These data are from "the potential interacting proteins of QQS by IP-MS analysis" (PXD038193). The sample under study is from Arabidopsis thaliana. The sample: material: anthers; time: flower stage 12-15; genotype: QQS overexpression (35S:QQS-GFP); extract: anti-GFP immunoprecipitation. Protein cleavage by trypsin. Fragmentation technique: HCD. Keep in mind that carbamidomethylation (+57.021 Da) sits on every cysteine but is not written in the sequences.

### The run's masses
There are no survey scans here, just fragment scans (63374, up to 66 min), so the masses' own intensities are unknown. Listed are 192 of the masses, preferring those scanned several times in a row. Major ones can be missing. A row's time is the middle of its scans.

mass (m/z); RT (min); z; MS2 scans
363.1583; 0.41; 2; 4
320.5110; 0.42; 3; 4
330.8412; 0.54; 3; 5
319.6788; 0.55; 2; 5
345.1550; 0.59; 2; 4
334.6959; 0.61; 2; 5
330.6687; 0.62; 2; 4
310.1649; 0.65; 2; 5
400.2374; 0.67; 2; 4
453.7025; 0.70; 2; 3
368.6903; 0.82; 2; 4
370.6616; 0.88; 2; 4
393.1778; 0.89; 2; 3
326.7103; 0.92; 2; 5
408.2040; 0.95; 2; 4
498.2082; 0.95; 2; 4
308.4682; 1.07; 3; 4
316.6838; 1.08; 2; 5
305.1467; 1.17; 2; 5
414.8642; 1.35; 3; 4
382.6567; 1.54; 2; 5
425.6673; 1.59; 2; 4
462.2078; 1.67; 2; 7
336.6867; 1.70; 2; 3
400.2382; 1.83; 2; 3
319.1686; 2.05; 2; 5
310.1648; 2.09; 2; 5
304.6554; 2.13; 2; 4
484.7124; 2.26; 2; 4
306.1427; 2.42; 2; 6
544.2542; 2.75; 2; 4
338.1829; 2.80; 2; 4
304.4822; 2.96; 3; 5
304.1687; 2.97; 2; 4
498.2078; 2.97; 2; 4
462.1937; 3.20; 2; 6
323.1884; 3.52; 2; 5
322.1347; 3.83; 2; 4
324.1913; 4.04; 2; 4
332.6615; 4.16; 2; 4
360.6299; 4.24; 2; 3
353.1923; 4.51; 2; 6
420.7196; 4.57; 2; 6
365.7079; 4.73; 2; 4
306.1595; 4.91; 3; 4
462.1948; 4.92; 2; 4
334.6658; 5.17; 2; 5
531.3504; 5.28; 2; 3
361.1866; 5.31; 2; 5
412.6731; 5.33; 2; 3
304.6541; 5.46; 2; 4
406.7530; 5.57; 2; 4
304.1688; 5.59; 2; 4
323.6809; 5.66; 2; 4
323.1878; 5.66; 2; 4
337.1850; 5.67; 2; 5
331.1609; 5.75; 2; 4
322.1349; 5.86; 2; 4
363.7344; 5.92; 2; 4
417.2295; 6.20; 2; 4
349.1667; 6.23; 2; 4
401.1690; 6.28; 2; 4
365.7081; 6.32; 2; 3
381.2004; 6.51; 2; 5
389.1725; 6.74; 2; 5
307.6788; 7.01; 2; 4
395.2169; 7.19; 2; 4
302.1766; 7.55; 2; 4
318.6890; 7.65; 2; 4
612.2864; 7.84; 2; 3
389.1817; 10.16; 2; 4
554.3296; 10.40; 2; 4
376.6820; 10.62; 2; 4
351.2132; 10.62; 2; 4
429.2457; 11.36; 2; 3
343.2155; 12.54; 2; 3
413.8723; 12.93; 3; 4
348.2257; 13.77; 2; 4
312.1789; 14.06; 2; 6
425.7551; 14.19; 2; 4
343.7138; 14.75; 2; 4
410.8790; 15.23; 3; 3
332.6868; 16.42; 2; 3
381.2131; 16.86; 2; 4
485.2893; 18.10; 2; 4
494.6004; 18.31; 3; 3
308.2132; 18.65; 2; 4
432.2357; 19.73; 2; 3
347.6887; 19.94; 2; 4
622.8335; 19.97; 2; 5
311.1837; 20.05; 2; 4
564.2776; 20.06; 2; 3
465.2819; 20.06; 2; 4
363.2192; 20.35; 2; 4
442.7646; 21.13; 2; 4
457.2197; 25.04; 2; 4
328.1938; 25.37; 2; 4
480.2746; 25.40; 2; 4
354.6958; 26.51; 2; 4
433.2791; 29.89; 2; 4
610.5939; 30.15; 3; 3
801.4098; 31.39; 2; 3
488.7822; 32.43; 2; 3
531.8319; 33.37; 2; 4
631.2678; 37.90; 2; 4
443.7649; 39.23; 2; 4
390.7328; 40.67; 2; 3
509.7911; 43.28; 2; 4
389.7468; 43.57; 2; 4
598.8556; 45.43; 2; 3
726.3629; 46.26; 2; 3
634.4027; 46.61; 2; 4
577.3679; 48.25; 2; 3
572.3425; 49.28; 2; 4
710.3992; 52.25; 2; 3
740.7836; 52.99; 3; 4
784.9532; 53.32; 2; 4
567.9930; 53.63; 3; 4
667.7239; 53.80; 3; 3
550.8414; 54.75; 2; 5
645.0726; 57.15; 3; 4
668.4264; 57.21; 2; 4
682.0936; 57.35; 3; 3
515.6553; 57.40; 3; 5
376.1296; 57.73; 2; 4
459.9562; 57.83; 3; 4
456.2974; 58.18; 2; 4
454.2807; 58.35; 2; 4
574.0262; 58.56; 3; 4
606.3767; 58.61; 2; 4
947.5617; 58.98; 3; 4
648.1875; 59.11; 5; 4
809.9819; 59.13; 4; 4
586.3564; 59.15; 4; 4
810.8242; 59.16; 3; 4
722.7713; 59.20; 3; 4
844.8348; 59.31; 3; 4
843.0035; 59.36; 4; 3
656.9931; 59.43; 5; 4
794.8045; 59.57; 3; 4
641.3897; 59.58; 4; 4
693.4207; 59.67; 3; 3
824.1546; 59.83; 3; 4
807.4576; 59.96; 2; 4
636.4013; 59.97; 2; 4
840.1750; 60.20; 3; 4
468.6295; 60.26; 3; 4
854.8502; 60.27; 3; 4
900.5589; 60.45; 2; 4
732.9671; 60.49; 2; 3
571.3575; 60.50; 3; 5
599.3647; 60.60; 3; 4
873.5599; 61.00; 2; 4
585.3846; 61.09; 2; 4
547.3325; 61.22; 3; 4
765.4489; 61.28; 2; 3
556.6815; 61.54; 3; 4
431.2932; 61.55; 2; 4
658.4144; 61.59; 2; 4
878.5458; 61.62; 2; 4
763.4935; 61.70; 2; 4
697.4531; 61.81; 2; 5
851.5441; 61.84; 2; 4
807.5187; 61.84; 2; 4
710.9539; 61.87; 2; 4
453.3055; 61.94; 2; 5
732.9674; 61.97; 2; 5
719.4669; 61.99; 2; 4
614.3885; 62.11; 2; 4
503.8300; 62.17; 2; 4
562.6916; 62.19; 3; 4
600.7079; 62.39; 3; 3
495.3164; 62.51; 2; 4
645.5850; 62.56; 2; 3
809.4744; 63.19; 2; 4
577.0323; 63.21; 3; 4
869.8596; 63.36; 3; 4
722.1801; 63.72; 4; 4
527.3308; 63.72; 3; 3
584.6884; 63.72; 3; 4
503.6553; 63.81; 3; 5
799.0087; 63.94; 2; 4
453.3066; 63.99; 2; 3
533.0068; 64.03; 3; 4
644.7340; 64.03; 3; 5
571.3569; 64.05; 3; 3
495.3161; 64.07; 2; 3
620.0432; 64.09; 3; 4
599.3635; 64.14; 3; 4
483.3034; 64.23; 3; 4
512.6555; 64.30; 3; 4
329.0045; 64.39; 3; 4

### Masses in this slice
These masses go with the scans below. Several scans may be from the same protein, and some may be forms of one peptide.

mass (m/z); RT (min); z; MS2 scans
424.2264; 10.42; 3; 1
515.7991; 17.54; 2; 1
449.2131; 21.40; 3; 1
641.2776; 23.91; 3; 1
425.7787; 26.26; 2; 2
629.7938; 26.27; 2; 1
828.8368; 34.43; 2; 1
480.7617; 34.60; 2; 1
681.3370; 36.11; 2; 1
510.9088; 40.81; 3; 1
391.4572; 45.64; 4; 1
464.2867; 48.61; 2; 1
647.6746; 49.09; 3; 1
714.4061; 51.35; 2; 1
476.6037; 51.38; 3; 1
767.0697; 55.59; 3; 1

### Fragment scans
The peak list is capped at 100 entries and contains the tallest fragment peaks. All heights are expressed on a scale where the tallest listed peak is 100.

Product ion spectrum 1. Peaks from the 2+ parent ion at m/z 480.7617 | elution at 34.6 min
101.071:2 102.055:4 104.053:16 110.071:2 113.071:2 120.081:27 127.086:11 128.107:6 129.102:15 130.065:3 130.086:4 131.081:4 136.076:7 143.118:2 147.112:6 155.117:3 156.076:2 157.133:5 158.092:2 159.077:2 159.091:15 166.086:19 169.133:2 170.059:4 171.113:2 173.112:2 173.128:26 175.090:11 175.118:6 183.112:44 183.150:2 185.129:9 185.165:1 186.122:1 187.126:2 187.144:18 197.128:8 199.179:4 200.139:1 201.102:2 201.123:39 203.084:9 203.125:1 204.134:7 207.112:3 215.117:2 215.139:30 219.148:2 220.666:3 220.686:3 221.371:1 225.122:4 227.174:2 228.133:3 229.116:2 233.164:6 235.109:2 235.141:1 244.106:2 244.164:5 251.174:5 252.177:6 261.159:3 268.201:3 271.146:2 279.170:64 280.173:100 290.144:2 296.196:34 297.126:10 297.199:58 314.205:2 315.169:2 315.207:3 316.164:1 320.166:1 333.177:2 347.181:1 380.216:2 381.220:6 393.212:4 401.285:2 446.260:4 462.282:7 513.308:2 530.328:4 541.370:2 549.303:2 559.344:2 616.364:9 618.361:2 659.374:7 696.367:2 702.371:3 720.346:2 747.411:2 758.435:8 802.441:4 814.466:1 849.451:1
Ranking:
1. GTWGLLEGK | 0.99
Protein: Protein DJ-1 homolog A (DJ1A, Q9FPF0) (or a close relative)
Fragment matches: 280.173: y5 2+; 159.091: imm W; 129.102: y1-H2O; 616.364: y6; 204.134: y2; 147.112: y1; 130.086: y1-NH3; 446.260: y4; 393.212: y7-NH3 2+; 102.055: imm E; 131.081: a2; 802.441: y7; 333.177: y3; 159.077: b2; 215.117: y4-NH3 2+; 315.169: y3-H2O; 559.344: y5; 186.122: y2-H2O

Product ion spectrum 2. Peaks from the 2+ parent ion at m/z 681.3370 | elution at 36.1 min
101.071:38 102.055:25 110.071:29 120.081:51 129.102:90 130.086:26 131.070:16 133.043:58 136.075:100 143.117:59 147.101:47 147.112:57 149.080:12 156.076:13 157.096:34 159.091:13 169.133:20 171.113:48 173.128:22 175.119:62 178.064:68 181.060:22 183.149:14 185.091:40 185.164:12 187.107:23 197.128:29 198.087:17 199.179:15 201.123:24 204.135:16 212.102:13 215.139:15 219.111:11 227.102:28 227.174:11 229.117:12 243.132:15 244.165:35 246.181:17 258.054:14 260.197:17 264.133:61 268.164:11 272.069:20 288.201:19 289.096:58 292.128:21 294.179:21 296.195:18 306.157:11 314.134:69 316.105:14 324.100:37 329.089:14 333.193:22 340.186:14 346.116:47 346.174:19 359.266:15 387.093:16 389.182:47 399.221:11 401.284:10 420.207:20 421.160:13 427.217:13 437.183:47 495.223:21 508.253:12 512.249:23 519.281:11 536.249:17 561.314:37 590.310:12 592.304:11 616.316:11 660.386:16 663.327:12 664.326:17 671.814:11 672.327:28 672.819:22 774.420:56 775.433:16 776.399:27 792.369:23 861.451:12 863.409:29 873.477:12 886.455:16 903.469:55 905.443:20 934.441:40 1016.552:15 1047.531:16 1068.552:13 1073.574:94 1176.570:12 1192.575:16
Ranking:
1. CQGLENVCLLR | 0.99
Protein: Protein KINASE OF THE OUTER CHLOROPLAST MEMBRANE 1 (KOC1, Q8RWX4)
Fragment matches: 1073.574: y9; 175.119: y1; 289.096: b2; 133.043: a1; 774.420: y6; 903.469: y7; 346.116: b3; 101.071: imm Q; 561.314: y4; 672.327: precursor-H2O 2+; 102.055: imm E; 672.819: precursor-NH3 2+; 272.069: b2-NH3; 288.201: y2; 660.386: y5; 1016.552: y8; 329.089: b3-NH3; 401.284: y3

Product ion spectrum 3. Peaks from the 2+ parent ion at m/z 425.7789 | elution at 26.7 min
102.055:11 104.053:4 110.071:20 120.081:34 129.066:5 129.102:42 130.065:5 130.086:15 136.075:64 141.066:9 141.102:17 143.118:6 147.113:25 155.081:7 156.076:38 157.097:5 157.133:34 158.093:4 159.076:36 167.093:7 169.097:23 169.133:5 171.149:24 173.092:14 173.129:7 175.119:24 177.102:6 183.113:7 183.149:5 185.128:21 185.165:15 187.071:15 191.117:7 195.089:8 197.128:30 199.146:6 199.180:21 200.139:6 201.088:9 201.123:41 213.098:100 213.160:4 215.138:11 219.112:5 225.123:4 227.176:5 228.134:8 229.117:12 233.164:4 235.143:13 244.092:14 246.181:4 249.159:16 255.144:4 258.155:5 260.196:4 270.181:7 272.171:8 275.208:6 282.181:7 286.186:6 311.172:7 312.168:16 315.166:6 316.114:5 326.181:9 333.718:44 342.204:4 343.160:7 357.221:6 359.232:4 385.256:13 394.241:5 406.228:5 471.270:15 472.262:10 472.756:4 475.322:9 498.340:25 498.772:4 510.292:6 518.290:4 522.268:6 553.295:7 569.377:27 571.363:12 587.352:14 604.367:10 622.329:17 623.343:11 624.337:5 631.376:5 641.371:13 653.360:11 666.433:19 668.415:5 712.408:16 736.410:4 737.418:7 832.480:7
Ranking:
1. IAPAILPR | 0.99
Protein: Probable plastid-lipid-associated protein 10, chloroplastic (PAP10, Q8W4F1)
Fragment matches: 333.718: y6 2+; 157.133: a2; 569.377: y5; 498.340: y4; 175.119: y1; 185.128: b2; 666.433: y6; 385.256: y3; 272.171: y2; 282.181: b3; 255.144: y2-NH3; 158.093: y1-NH3

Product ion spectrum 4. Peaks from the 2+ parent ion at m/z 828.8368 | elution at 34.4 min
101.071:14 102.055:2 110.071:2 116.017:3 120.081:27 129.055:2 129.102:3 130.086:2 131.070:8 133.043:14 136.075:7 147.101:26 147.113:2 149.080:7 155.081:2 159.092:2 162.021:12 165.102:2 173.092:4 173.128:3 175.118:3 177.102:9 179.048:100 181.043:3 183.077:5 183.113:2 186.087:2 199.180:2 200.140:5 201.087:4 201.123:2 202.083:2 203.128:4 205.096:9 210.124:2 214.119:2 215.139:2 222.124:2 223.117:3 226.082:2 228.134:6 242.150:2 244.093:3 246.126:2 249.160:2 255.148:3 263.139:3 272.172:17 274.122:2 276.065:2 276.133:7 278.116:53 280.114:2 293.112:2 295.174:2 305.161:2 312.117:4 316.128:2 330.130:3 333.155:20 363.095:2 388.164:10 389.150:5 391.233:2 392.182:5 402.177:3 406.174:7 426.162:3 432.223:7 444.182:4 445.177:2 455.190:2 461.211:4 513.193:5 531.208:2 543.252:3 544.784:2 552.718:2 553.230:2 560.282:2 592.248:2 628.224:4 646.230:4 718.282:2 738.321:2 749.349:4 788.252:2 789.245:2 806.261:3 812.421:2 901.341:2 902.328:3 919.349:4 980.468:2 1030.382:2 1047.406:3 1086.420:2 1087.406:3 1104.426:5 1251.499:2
Ranking:
1. EAENSDCLQGFQVC | 0.99
Protein: Tubulin beta-4 chain (TUBB4, P24636)
Fragment matches: 179.048: y1; 278.116: y2; 120.081: imm F; 333.155: int(QGF); 133.043: imm C(cam); 101.071: imm Q; 388.164: y3-H2O; 205.096: int(GF); 177.102: int(GF-CO); 406.174: y3; 432.223: int(GFQV); 276.133: int(FQ); 228.134: int(QV); 200.140: int(QV-CO); 389.150: y3-NH3; 1104.426: b10; 513.193: b5-H2O; 183.077: b2-H2O; 628.224: b6-H2O; 461.211: int(QGFQ); 201.087: b2; 312.117: b3-H2O; 173.092: a2; 919.349: b8; 646.230: b6; 244.093: int(EN); 806.261: b7; 1087.406: b10-NH3; 1047.406: b9; 330.130: b3; 426.162: b4-H2O; 902.328: b8-NH3; 402.177: int(CLQ); 1030.382: b9-NH3; 789.245: b7-NH3; 901.341: b8-H2O; 226.082: int(EN-H2O); 102.055: a1; 1086.420: b10-H2O; 202.083: int(NS); 363.095: int(SDC); 738.321: y6; 531.208: b5; 788.252: b7-H2O; 274.122: int(CL); 1251.499: b11; 242.150: int(LQ); 186.087: int(QG); 246.126: int(CL-CO); 276.065: int(DC)

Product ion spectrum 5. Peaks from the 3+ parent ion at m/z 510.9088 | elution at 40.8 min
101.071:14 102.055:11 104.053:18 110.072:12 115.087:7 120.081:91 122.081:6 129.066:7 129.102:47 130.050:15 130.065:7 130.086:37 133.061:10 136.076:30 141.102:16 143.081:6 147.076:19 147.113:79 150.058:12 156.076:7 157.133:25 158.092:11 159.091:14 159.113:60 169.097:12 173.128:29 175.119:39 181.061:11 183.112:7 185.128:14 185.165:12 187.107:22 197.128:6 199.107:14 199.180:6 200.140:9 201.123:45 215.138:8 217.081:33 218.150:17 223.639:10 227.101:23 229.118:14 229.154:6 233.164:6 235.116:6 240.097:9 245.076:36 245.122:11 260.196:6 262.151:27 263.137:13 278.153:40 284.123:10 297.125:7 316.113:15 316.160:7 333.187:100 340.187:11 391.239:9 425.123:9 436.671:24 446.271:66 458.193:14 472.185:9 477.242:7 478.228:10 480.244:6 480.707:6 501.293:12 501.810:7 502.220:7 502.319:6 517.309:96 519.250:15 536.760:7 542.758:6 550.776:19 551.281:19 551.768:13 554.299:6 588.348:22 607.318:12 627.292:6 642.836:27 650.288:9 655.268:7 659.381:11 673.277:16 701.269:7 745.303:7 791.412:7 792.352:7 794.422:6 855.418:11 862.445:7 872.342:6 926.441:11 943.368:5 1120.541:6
Ranking: unassigned

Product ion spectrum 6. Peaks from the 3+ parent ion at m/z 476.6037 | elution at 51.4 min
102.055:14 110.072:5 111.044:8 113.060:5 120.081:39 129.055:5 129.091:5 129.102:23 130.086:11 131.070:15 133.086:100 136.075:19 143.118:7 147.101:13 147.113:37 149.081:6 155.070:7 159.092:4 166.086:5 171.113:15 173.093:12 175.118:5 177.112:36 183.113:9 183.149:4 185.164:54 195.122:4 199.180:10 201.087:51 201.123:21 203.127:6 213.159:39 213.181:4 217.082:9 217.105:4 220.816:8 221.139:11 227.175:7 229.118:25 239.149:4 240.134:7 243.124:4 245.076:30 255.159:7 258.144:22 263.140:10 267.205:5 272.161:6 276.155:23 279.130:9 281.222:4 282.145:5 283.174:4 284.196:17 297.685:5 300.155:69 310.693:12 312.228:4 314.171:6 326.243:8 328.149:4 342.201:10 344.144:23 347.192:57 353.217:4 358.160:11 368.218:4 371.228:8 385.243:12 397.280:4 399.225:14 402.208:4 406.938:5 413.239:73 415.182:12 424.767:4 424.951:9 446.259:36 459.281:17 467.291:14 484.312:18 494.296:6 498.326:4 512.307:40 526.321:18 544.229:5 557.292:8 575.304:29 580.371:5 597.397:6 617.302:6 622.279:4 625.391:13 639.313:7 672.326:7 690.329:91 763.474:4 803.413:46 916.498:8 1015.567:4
Ranking:
1. LVAEVLLDEVAEK | 0.99
Protein: Protein DJ-1 homolog A (DJ1A, Q9FPF0)
Fragment matches: 690.329: y6; 413.239: b4; 300.155: int(VAE); 347.192: y3; 185.164: a2; 803.413: y7; 512.307: b5; 213.159: b2; 147.113: y1; 446.259: y4; 575.304: y5; 276.155: y2; 129.102: y1-H2O; 344.144: int(DEV); 258.144: y2-H2O; 484.312: a5; 284.196: b3; 399.225: int(VAEV); 102.055: imm E; 625.391: b6; 385.243: a4; 415.182: int(DEVA); 130.086: y1-NH3; 358.160: int(LDE); 342.201: int(EVL); 916.498: y8; 557.292: y5-H2O; 326.243: int(VLL); 597.397: a6; 494.296: b5-H2O; 282.145: int(VAE-H2O); 402.208: y7 2+; 1015.567: y9

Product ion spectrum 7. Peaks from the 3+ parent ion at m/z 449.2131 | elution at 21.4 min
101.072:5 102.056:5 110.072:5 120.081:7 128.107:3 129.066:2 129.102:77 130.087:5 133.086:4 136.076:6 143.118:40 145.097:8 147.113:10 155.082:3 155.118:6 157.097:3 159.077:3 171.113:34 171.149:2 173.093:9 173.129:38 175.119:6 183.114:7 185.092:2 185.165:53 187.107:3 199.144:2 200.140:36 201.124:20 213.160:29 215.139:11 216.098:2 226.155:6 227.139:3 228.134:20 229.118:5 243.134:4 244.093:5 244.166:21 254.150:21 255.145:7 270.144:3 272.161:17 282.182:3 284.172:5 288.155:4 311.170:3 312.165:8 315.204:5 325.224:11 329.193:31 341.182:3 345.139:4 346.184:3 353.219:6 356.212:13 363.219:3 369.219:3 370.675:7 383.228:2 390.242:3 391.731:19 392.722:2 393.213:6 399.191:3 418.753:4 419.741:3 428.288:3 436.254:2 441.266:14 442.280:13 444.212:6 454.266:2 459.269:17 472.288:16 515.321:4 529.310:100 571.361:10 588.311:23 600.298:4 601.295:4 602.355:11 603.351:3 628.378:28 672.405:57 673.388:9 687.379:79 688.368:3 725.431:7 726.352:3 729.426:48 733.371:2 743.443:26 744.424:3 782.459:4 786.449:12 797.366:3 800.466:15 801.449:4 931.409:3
Ranking:
1. LETANTDWMHK | 0.90
Protein: D-2-hydroxyglutarate dehydrogenase, mitochondrial (D2HGDH, O23240)
Fragment matches: 129.102: y1-H2O; 215.139: a2; 147.113: y1; 130.087: y1-NH3; 102.056: imm E; 284.172: y2; 110.072: imm H; 601.295: y4; 243.134: b2; 931.409: b8

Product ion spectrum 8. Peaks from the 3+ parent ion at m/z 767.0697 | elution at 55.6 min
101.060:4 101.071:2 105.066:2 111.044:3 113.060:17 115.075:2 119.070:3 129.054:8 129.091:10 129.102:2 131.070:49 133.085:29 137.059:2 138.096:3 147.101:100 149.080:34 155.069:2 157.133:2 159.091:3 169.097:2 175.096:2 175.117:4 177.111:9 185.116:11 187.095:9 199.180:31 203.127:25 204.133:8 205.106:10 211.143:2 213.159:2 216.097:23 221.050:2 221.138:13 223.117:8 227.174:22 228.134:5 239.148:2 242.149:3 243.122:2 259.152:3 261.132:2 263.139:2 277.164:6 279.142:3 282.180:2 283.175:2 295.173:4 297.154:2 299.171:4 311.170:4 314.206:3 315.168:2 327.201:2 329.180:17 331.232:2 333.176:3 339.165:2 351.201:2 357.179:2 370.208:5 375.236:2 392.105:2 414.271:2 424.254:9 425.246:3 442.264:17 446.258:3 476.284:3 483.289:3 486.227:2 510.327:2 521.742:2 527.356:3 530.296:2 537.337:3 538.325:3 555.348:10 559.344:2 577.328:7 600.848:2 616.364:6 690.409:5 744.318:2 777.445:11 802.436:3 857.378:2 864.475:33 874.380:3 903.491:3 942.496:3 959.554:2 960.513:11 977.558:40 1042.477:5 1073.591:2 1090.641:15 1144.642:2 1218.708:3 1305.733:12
Compared with scan 1, this peptide measures about 1338.68 Da heavier. Shared peaks include scan 1's y2, y3, y4, y5, y6 and y7.
Ranking:
1. LNAAICCAPALALGTWGLLEGK | 0.90
Protein: Protein DJ-1 homolog A (DJ1A, Q9FPF0)
Fragment matches: 960.513: y9; 204.133: y2; 616.364: y6; 1042.477: b10; 370.208: b4; 228.134: b2; 299.171: b3; 159.091: imm W; 483.289: b5; 446.258: y4; 802.436: y7; 903.491: y8; 874.380: b8; 333.176: y3; 942.496: y9-H2O; 1073.591: y10; 1144.642: y11; 315.168: y3-H2O; 129.102: y1-H2O; 559.344: y5
Another precursor seems to contribute: LISQIISSLTTSLR/2 at m/z 766.46, with 175.117: y1; 227.174: b2; 314.206: b3; 375.236: y3; 442.264: b4; 476.284: y4; 555.348: b5; 577.328: y5; 690.409: y6; 777.445: y7; 864.475: y8; 977.558: y9; 1090.641: y10; 1218.708: y11; 1305.733: y12

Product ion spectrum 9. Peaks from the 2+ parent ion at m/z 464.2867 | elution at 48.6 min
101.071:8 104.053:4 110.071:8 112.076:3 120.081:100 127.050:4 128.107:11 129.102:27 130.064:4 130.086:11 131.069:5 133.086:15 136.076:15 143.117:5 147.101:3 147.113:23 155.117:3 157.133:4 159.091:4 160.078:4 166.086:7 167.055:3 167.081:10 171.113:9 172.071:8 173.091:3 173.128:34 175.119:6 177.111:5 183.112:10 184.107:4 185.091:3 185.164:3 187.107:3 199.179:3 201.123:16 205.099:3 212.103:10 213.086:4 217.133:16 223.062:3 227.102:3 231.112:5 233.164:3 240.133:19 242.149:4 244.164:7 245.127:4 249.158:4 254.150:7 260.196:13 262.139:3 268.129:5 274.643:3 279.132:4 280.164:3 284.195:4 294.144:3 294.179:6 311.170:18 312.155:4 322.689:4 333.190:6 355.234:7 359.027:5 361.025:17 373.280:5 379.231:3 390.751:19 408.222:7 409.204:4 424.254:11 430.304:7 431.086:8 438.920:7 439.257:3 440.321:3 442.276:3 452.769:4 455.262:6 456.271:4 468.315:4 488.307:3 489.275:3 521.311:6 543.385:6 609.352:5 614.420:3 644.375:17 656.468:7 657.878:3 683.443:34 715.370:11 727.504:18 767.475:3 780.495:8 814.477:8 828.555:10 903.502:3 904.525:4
Ranking:
1. IGLPTLWK | 0.55
Protein: Protein KINASE OF THE OUTER CHLOROPLAST MEMBRANE 1 (KOC1, Q8RWX4), if the peptide is right
Fragment matches: 129.102: y1-H2O; 147.113: y1; 644.375: y5; 130.086: y1-NH3; 171.113: b2; 814.477: y7; 333.190: y2; 143.117: a2; 284.195: b3; 159.091: imm W; 322.689: y5 2+; 379.231: y6 2+

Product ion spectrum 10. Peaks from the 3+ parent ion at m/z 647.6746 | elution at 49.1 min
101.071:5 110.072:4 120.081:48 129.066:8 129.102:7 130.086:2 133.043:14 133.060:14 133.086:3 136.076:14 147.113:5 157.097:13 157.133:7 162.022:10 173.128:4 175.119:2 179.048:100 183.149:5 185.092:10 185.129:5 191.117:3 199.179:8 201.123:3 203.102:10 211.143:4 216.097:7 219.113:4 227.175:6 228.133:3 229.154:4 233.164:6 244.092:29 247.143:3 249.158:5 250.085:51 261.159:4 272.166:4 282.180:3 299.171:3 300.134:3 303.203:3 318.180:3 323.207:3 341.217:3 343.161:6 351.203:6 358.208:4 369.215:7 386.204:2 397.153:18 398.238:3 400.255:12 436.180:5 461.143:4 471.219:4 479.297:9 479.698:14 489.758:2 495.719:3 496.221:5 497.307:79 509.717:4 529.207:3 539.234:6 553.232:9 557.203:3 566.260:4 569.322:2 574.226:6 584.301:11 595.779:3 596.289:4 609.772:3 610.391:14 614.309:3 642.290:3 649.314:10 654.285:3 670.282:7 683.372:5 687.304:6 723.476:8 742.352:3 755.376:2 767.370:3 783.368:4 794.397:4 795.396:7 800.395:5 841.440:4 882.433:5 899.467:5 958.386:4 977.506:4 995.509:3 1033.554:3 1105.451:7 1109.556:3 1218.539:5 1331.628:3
Ranking:
1. SPYQEHTDFLLIPPGVK | 0.99
Protein: Small ribosomal subunit protein uS5w (RPS2D, Q9SCM3)
Fragment matches: 497.307: y5; 120.081: imm F; 610.391: y6; 479.698: b8 2+; 136.076: imm Y; 157.097: a2; 400.255: y4; 185.092: b2; 553.232: b9 2+; 723.476: y7; 1105.451: b9; 129.102: y1-H2O; 351.203: int(PPGV); 1218.539: b10; 147.113: y1; 101.071: imm Q; 249.158: y5 2+; 229.154: y2-NH3; 958.386: b8; 110.072: imm H; 1331.628: b11; 609.772: b10 2+; 303.203: y3; 130.086: y1-NH3

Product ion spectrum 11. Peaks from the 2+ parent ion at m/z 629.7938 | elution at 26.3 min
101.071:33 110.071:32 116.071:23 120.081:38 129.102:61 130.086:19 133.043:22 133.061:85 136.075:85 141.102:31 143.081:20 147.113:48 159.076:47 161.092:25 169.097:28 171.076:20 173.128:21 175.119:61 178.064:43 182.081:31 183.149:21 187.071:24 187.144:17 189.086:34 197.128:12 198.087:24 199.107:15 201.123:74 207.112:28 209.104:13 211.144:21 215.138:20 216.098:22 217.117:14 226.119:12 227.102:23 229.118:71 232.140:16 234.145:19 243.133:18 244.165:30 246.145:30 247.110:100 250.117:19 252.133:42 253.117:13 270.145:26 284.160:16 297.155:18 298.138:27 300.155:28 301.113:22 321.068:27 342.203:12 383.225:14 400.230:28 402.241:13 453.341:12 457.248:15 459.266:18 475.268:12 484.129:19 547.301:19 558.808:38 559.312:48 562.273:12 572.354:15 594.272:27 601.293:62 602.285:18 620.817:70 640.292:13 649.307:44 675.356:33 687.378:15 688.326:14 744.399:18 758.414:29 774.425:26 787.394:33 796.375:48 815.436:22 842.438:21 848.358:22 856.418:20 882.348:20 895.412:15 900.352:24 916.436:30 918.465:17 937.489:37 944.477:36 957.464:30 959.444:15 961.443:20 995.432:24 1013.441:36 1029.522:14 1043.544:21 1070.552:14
Ranking:
1. APELCGSFYSK | 0.90
Protein: Mitogen-activated protein kinase 20 (MPK20, Q9SJG9)
Fragment matches: 136.075: imm Y; 129.102: y1-H2O; 147.113: y1; 120.081: imm F; 141.102: a2; 169.097: b2; 298.138: b3; 594.272: y10 2+; 270.145: a3; 848.358: y7; 133.043: imm C(cam); 961.443: y8; 130.086: y1-NH3; 234.145: y2; 688.326: y6; 217.117: y2-NH3

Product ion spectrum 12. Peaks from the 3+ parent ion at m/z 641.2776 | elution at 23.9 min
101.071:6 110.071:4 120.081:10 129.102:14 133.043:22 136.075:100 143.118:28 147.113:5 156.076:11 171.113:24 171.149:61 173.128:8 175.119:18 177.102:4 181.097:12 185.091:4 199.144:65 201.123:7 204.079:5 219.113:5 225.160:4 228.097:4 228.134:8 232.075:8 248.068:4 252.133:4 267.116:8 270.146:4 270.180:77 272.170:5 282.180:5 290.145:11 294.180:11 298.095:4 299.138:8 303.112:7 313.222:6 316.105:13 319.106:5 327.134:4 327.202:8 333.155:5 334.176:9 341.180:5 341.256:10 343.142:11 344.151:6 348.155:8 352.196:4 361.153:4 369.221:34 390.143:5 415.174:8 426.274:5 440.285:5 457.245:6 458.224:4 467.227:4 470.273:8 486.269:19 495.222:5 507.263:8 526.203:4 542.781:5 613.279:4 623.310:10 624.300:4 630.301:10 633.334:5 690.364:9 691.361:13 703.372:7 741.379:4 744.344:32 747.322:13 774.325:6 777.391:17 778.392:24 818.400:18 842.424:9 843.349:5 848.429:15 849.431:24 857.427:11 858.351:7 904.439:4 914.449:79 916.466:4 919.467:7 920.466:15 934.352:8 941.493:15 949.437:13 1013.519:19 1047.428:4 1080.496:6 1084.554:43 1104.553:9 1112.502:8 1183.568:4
Ranking:
1. KEAENSDCLQGFQVCH | 0.90
Protein: Tubulin beta-4 chain (TUBB4, P24636)
Fragment matches: 133.043: imm C(cam); 316.105: y2; 747.322: y6; 156.076: y1; 120.081: imm F; 934.352: b8; 415.174: y3; 858.351: y7-NH3; 101.071: imm Q; 774.325: b7; 298.095: y2-H2O; 110.071: imm H; 458.224: b4; 526.203: y4-NH3; 1047.428: b9

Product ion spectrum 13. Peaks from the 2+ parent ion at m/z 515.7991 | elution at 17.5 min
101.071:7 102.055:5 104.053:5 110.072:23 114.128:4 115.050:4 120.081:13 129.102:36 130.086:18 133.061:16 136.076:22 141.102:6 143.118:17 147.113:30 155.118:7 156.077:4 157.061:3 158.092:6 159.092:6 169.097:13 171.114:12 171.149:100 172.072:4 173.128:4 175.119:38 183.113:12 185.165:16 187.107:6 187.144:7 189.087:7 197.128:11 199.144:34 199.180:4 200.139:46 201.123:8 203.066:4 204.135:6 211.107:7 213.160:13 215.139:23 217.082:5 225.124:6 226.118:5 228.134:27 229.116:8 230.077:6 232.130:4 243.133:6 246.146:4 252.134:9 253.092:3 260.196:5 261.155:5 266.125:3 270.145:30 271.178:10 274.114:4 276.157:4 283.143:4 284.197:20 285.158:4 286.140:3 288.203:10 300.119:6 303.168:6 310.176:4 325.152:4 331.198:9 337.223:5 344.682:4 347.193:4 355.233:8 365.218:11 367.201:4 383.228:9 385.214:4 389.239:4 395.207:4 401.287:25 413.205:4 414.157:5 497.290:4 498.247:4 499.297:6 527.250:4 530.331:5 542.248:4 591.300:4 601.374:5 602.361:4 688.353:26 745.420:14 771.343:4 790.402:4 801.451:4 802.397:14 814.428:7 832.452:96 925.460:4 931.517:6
Ranking:
1. VVSGSAEIIR | 0.99
Protein: Protein SEEDLING PLASTID DEVELOPMENT 1 (SPD1, F4J3R7)
Fragment matches: 171.149: a2; 832.452: y8; 175.119: y1; 199.144: b2; 401.287: y3; 745.420: y7; 271.178: y2-NH3; 288.203: y2; 158.092: y1-NH3; 931.517: y9; 102.055: imm E; 530.331: y4

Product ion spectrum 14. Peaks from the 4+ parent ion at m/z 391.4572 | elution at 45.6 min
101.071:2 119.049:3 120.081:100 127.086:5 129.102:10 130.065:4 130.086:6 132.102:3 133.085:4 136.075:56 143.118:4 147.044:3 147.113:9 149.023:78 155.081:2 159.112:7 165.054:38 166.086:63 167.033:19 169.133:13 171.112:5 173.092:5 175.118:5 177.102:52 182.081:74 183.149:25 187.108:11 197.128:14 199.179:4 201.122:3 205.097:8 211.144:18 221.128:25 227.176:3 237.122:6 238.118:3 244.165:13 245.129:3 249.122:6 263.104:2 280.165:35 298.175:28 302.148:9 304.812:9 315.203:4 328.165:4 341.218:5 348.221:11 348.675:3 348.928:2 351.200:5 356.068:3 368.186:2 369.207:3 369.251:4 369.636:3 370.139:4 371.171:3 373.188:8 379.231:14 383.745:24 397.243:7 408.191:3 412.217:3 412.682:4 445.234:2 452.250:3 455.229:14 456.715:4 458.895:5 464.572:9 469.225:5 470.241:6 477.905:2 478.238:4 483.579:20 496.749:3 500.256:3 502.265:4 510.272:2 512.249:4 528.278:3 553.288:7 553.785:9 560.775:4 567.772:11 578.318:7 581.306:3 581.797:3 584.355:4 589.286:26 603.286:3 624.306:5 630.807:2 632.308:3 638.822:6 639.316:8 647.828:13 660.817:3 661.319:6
Ranking: unidentified

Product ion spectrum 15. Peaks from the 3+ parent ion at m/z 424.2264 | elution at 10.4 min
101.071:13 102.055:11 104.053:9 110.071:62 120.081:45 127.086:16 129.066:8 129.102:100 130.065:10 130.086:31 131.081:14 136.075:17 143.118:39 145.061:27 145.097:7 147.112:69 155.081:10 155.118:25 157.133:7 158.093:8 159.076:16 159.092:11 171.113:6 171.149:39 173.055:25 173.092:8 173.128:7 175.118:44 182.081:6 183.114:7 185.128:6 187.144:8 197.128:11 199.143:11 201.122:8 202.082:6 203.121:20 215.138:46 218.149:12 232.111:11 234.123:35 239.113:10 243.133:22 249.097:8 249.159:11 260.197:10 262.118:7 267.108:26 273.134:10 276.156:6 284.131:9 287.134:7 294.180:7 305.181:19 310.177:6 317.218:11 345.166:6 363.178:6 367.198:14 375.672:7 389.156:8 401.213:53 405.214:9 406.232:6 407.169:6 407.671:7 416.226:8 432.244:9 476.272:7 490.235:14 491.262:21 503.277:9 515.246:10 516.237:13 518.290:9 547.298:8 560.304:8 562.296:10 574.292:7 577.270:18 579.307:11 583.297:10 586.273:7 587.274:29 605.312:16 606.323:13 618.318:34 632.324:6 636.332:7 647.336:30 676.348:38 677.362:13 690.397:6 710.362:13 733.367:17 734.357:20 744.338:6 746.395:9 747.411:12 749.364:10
Ranking:
1. LKPGENEADGLK | 0.90
Protein: Pre-mRNA cleavage factor Im 25 kDa subunit 2 (CFIS2, Q8GXS3)
Fragment matches: 129.102: y1-H2O; 147.112: y1; 130.086: y1-NH3; 317.218: y3; 102.055: imm E; 260.197: y2; 515.246: y10 2+; 432.244: y4; 503.277: y5; 632.324: y6

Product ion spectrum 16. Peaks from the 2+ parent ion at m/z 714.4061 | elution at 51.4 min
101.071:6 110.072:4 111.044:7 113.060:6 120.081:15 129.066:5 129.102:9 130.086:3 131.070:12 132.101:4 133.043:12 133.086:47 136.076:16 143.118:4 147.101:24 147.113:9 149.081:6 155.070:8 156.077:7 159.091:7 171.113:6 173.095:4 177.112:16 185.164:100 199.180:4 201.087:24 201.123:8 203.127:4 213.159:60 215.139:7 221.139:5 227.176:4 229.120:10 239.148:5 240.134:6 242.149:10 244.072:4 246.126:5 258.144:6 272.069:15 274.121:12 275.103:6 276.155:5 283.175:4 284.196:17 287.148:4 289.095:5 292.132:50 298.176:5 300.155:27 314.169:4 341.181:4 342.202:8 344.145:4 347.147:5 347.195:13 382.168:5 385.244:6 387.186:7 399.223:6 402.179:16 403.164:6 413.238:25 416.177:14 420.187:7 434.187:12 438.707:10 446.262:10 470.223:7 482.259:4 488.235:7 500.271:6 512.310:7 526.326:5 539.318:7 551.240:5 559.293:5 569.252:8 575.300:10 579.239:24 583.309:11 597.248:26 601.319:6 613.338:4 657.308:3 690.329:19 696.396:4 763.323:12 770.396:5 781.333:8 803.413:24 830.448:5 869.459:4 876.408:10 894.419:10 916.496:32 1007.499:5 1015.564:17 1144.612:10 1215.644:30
Same neutral mass as scan 6, at another charge and at about the same time. Shared peaks include that scan's y2, y3, y4, y5, y6, y7, y8 and y9.
Ranking:
1. LVAEVLLDEVAEK | 0.99
Protein: Protein DJ-1 homolog A (DJ1A, Q9FPF0)
Fragment matches: 185.164: a2; 213.159: b2; 916.496: y8; 1215.644: y11; 300.155: int(VAE); 413.238: b4; 803.413: y7; 690.329: y6; 284.196: b3; 1015.564: y9; 347.195: y3; 1144.612: y10; 446.262: y4; 575.300: y5; 147.113: y1; 129.102: y1-H2O; 342.202: int(EVL); 512.310: b5; 385.244: a4; 399.223: int(VAEV); 258.144: y2-H2O; 276.155: y2; 344.145: int(DEV); 130.086: y1-NH3

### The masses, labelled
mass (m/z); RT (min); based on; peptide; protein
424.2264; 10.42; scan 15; LKPGENEADGLK; CFIS2
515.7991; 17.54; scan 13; VVSGSAEIIR; SPD1
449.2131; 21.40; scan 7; LETANTDWMHK; D2HGDH
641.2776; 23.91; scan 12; KEAENSDCLQGFQVCH; TUBB4
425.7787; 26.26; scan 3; IAPAILPR; PAP10
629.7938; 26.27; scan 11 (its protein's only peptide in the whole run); APELCGSFYSK; MPK20 (rests on one peptide)
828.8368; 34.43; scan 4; EAENSDCLQGFQVC; TUBB4
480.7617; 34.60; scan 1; GTWGLLEGK; DJ1A (or a close relative)
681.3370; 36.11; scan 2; CQGLENVCLLR; KOC1
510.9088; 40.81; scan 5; unassigned; -
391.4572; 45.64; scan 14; unassigned; -
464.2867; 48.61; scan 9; IGLPTLWK (uncertain); KOC1, if the peptide is right
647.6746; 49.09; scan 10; SPYQEHTDFLLIPPGVK; RPS2D
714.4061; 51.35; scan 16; LVAEVLLDEVAEK; DJ1A
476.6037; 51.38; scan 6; LVAEVLLDEVAEK; DJ1A
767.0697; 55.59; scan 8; LNAAICCAPALALGTWGLLEGK; DJ1A

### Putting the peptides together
- Scans 1, 6, 8 and 16: 3 peptides of Protein DJ-1 homolog A (DJ1A, Q9FPF0). These scans cover residues 102-123 and 260-272 of its 392 residues. 1 of the peptides could also come from a close relative.
- Scans 4 and 12: 2 peptides of Tubulin beta-4 chain (TUBB4, P24636). These scans cover residues 122-137 of its 444 residues.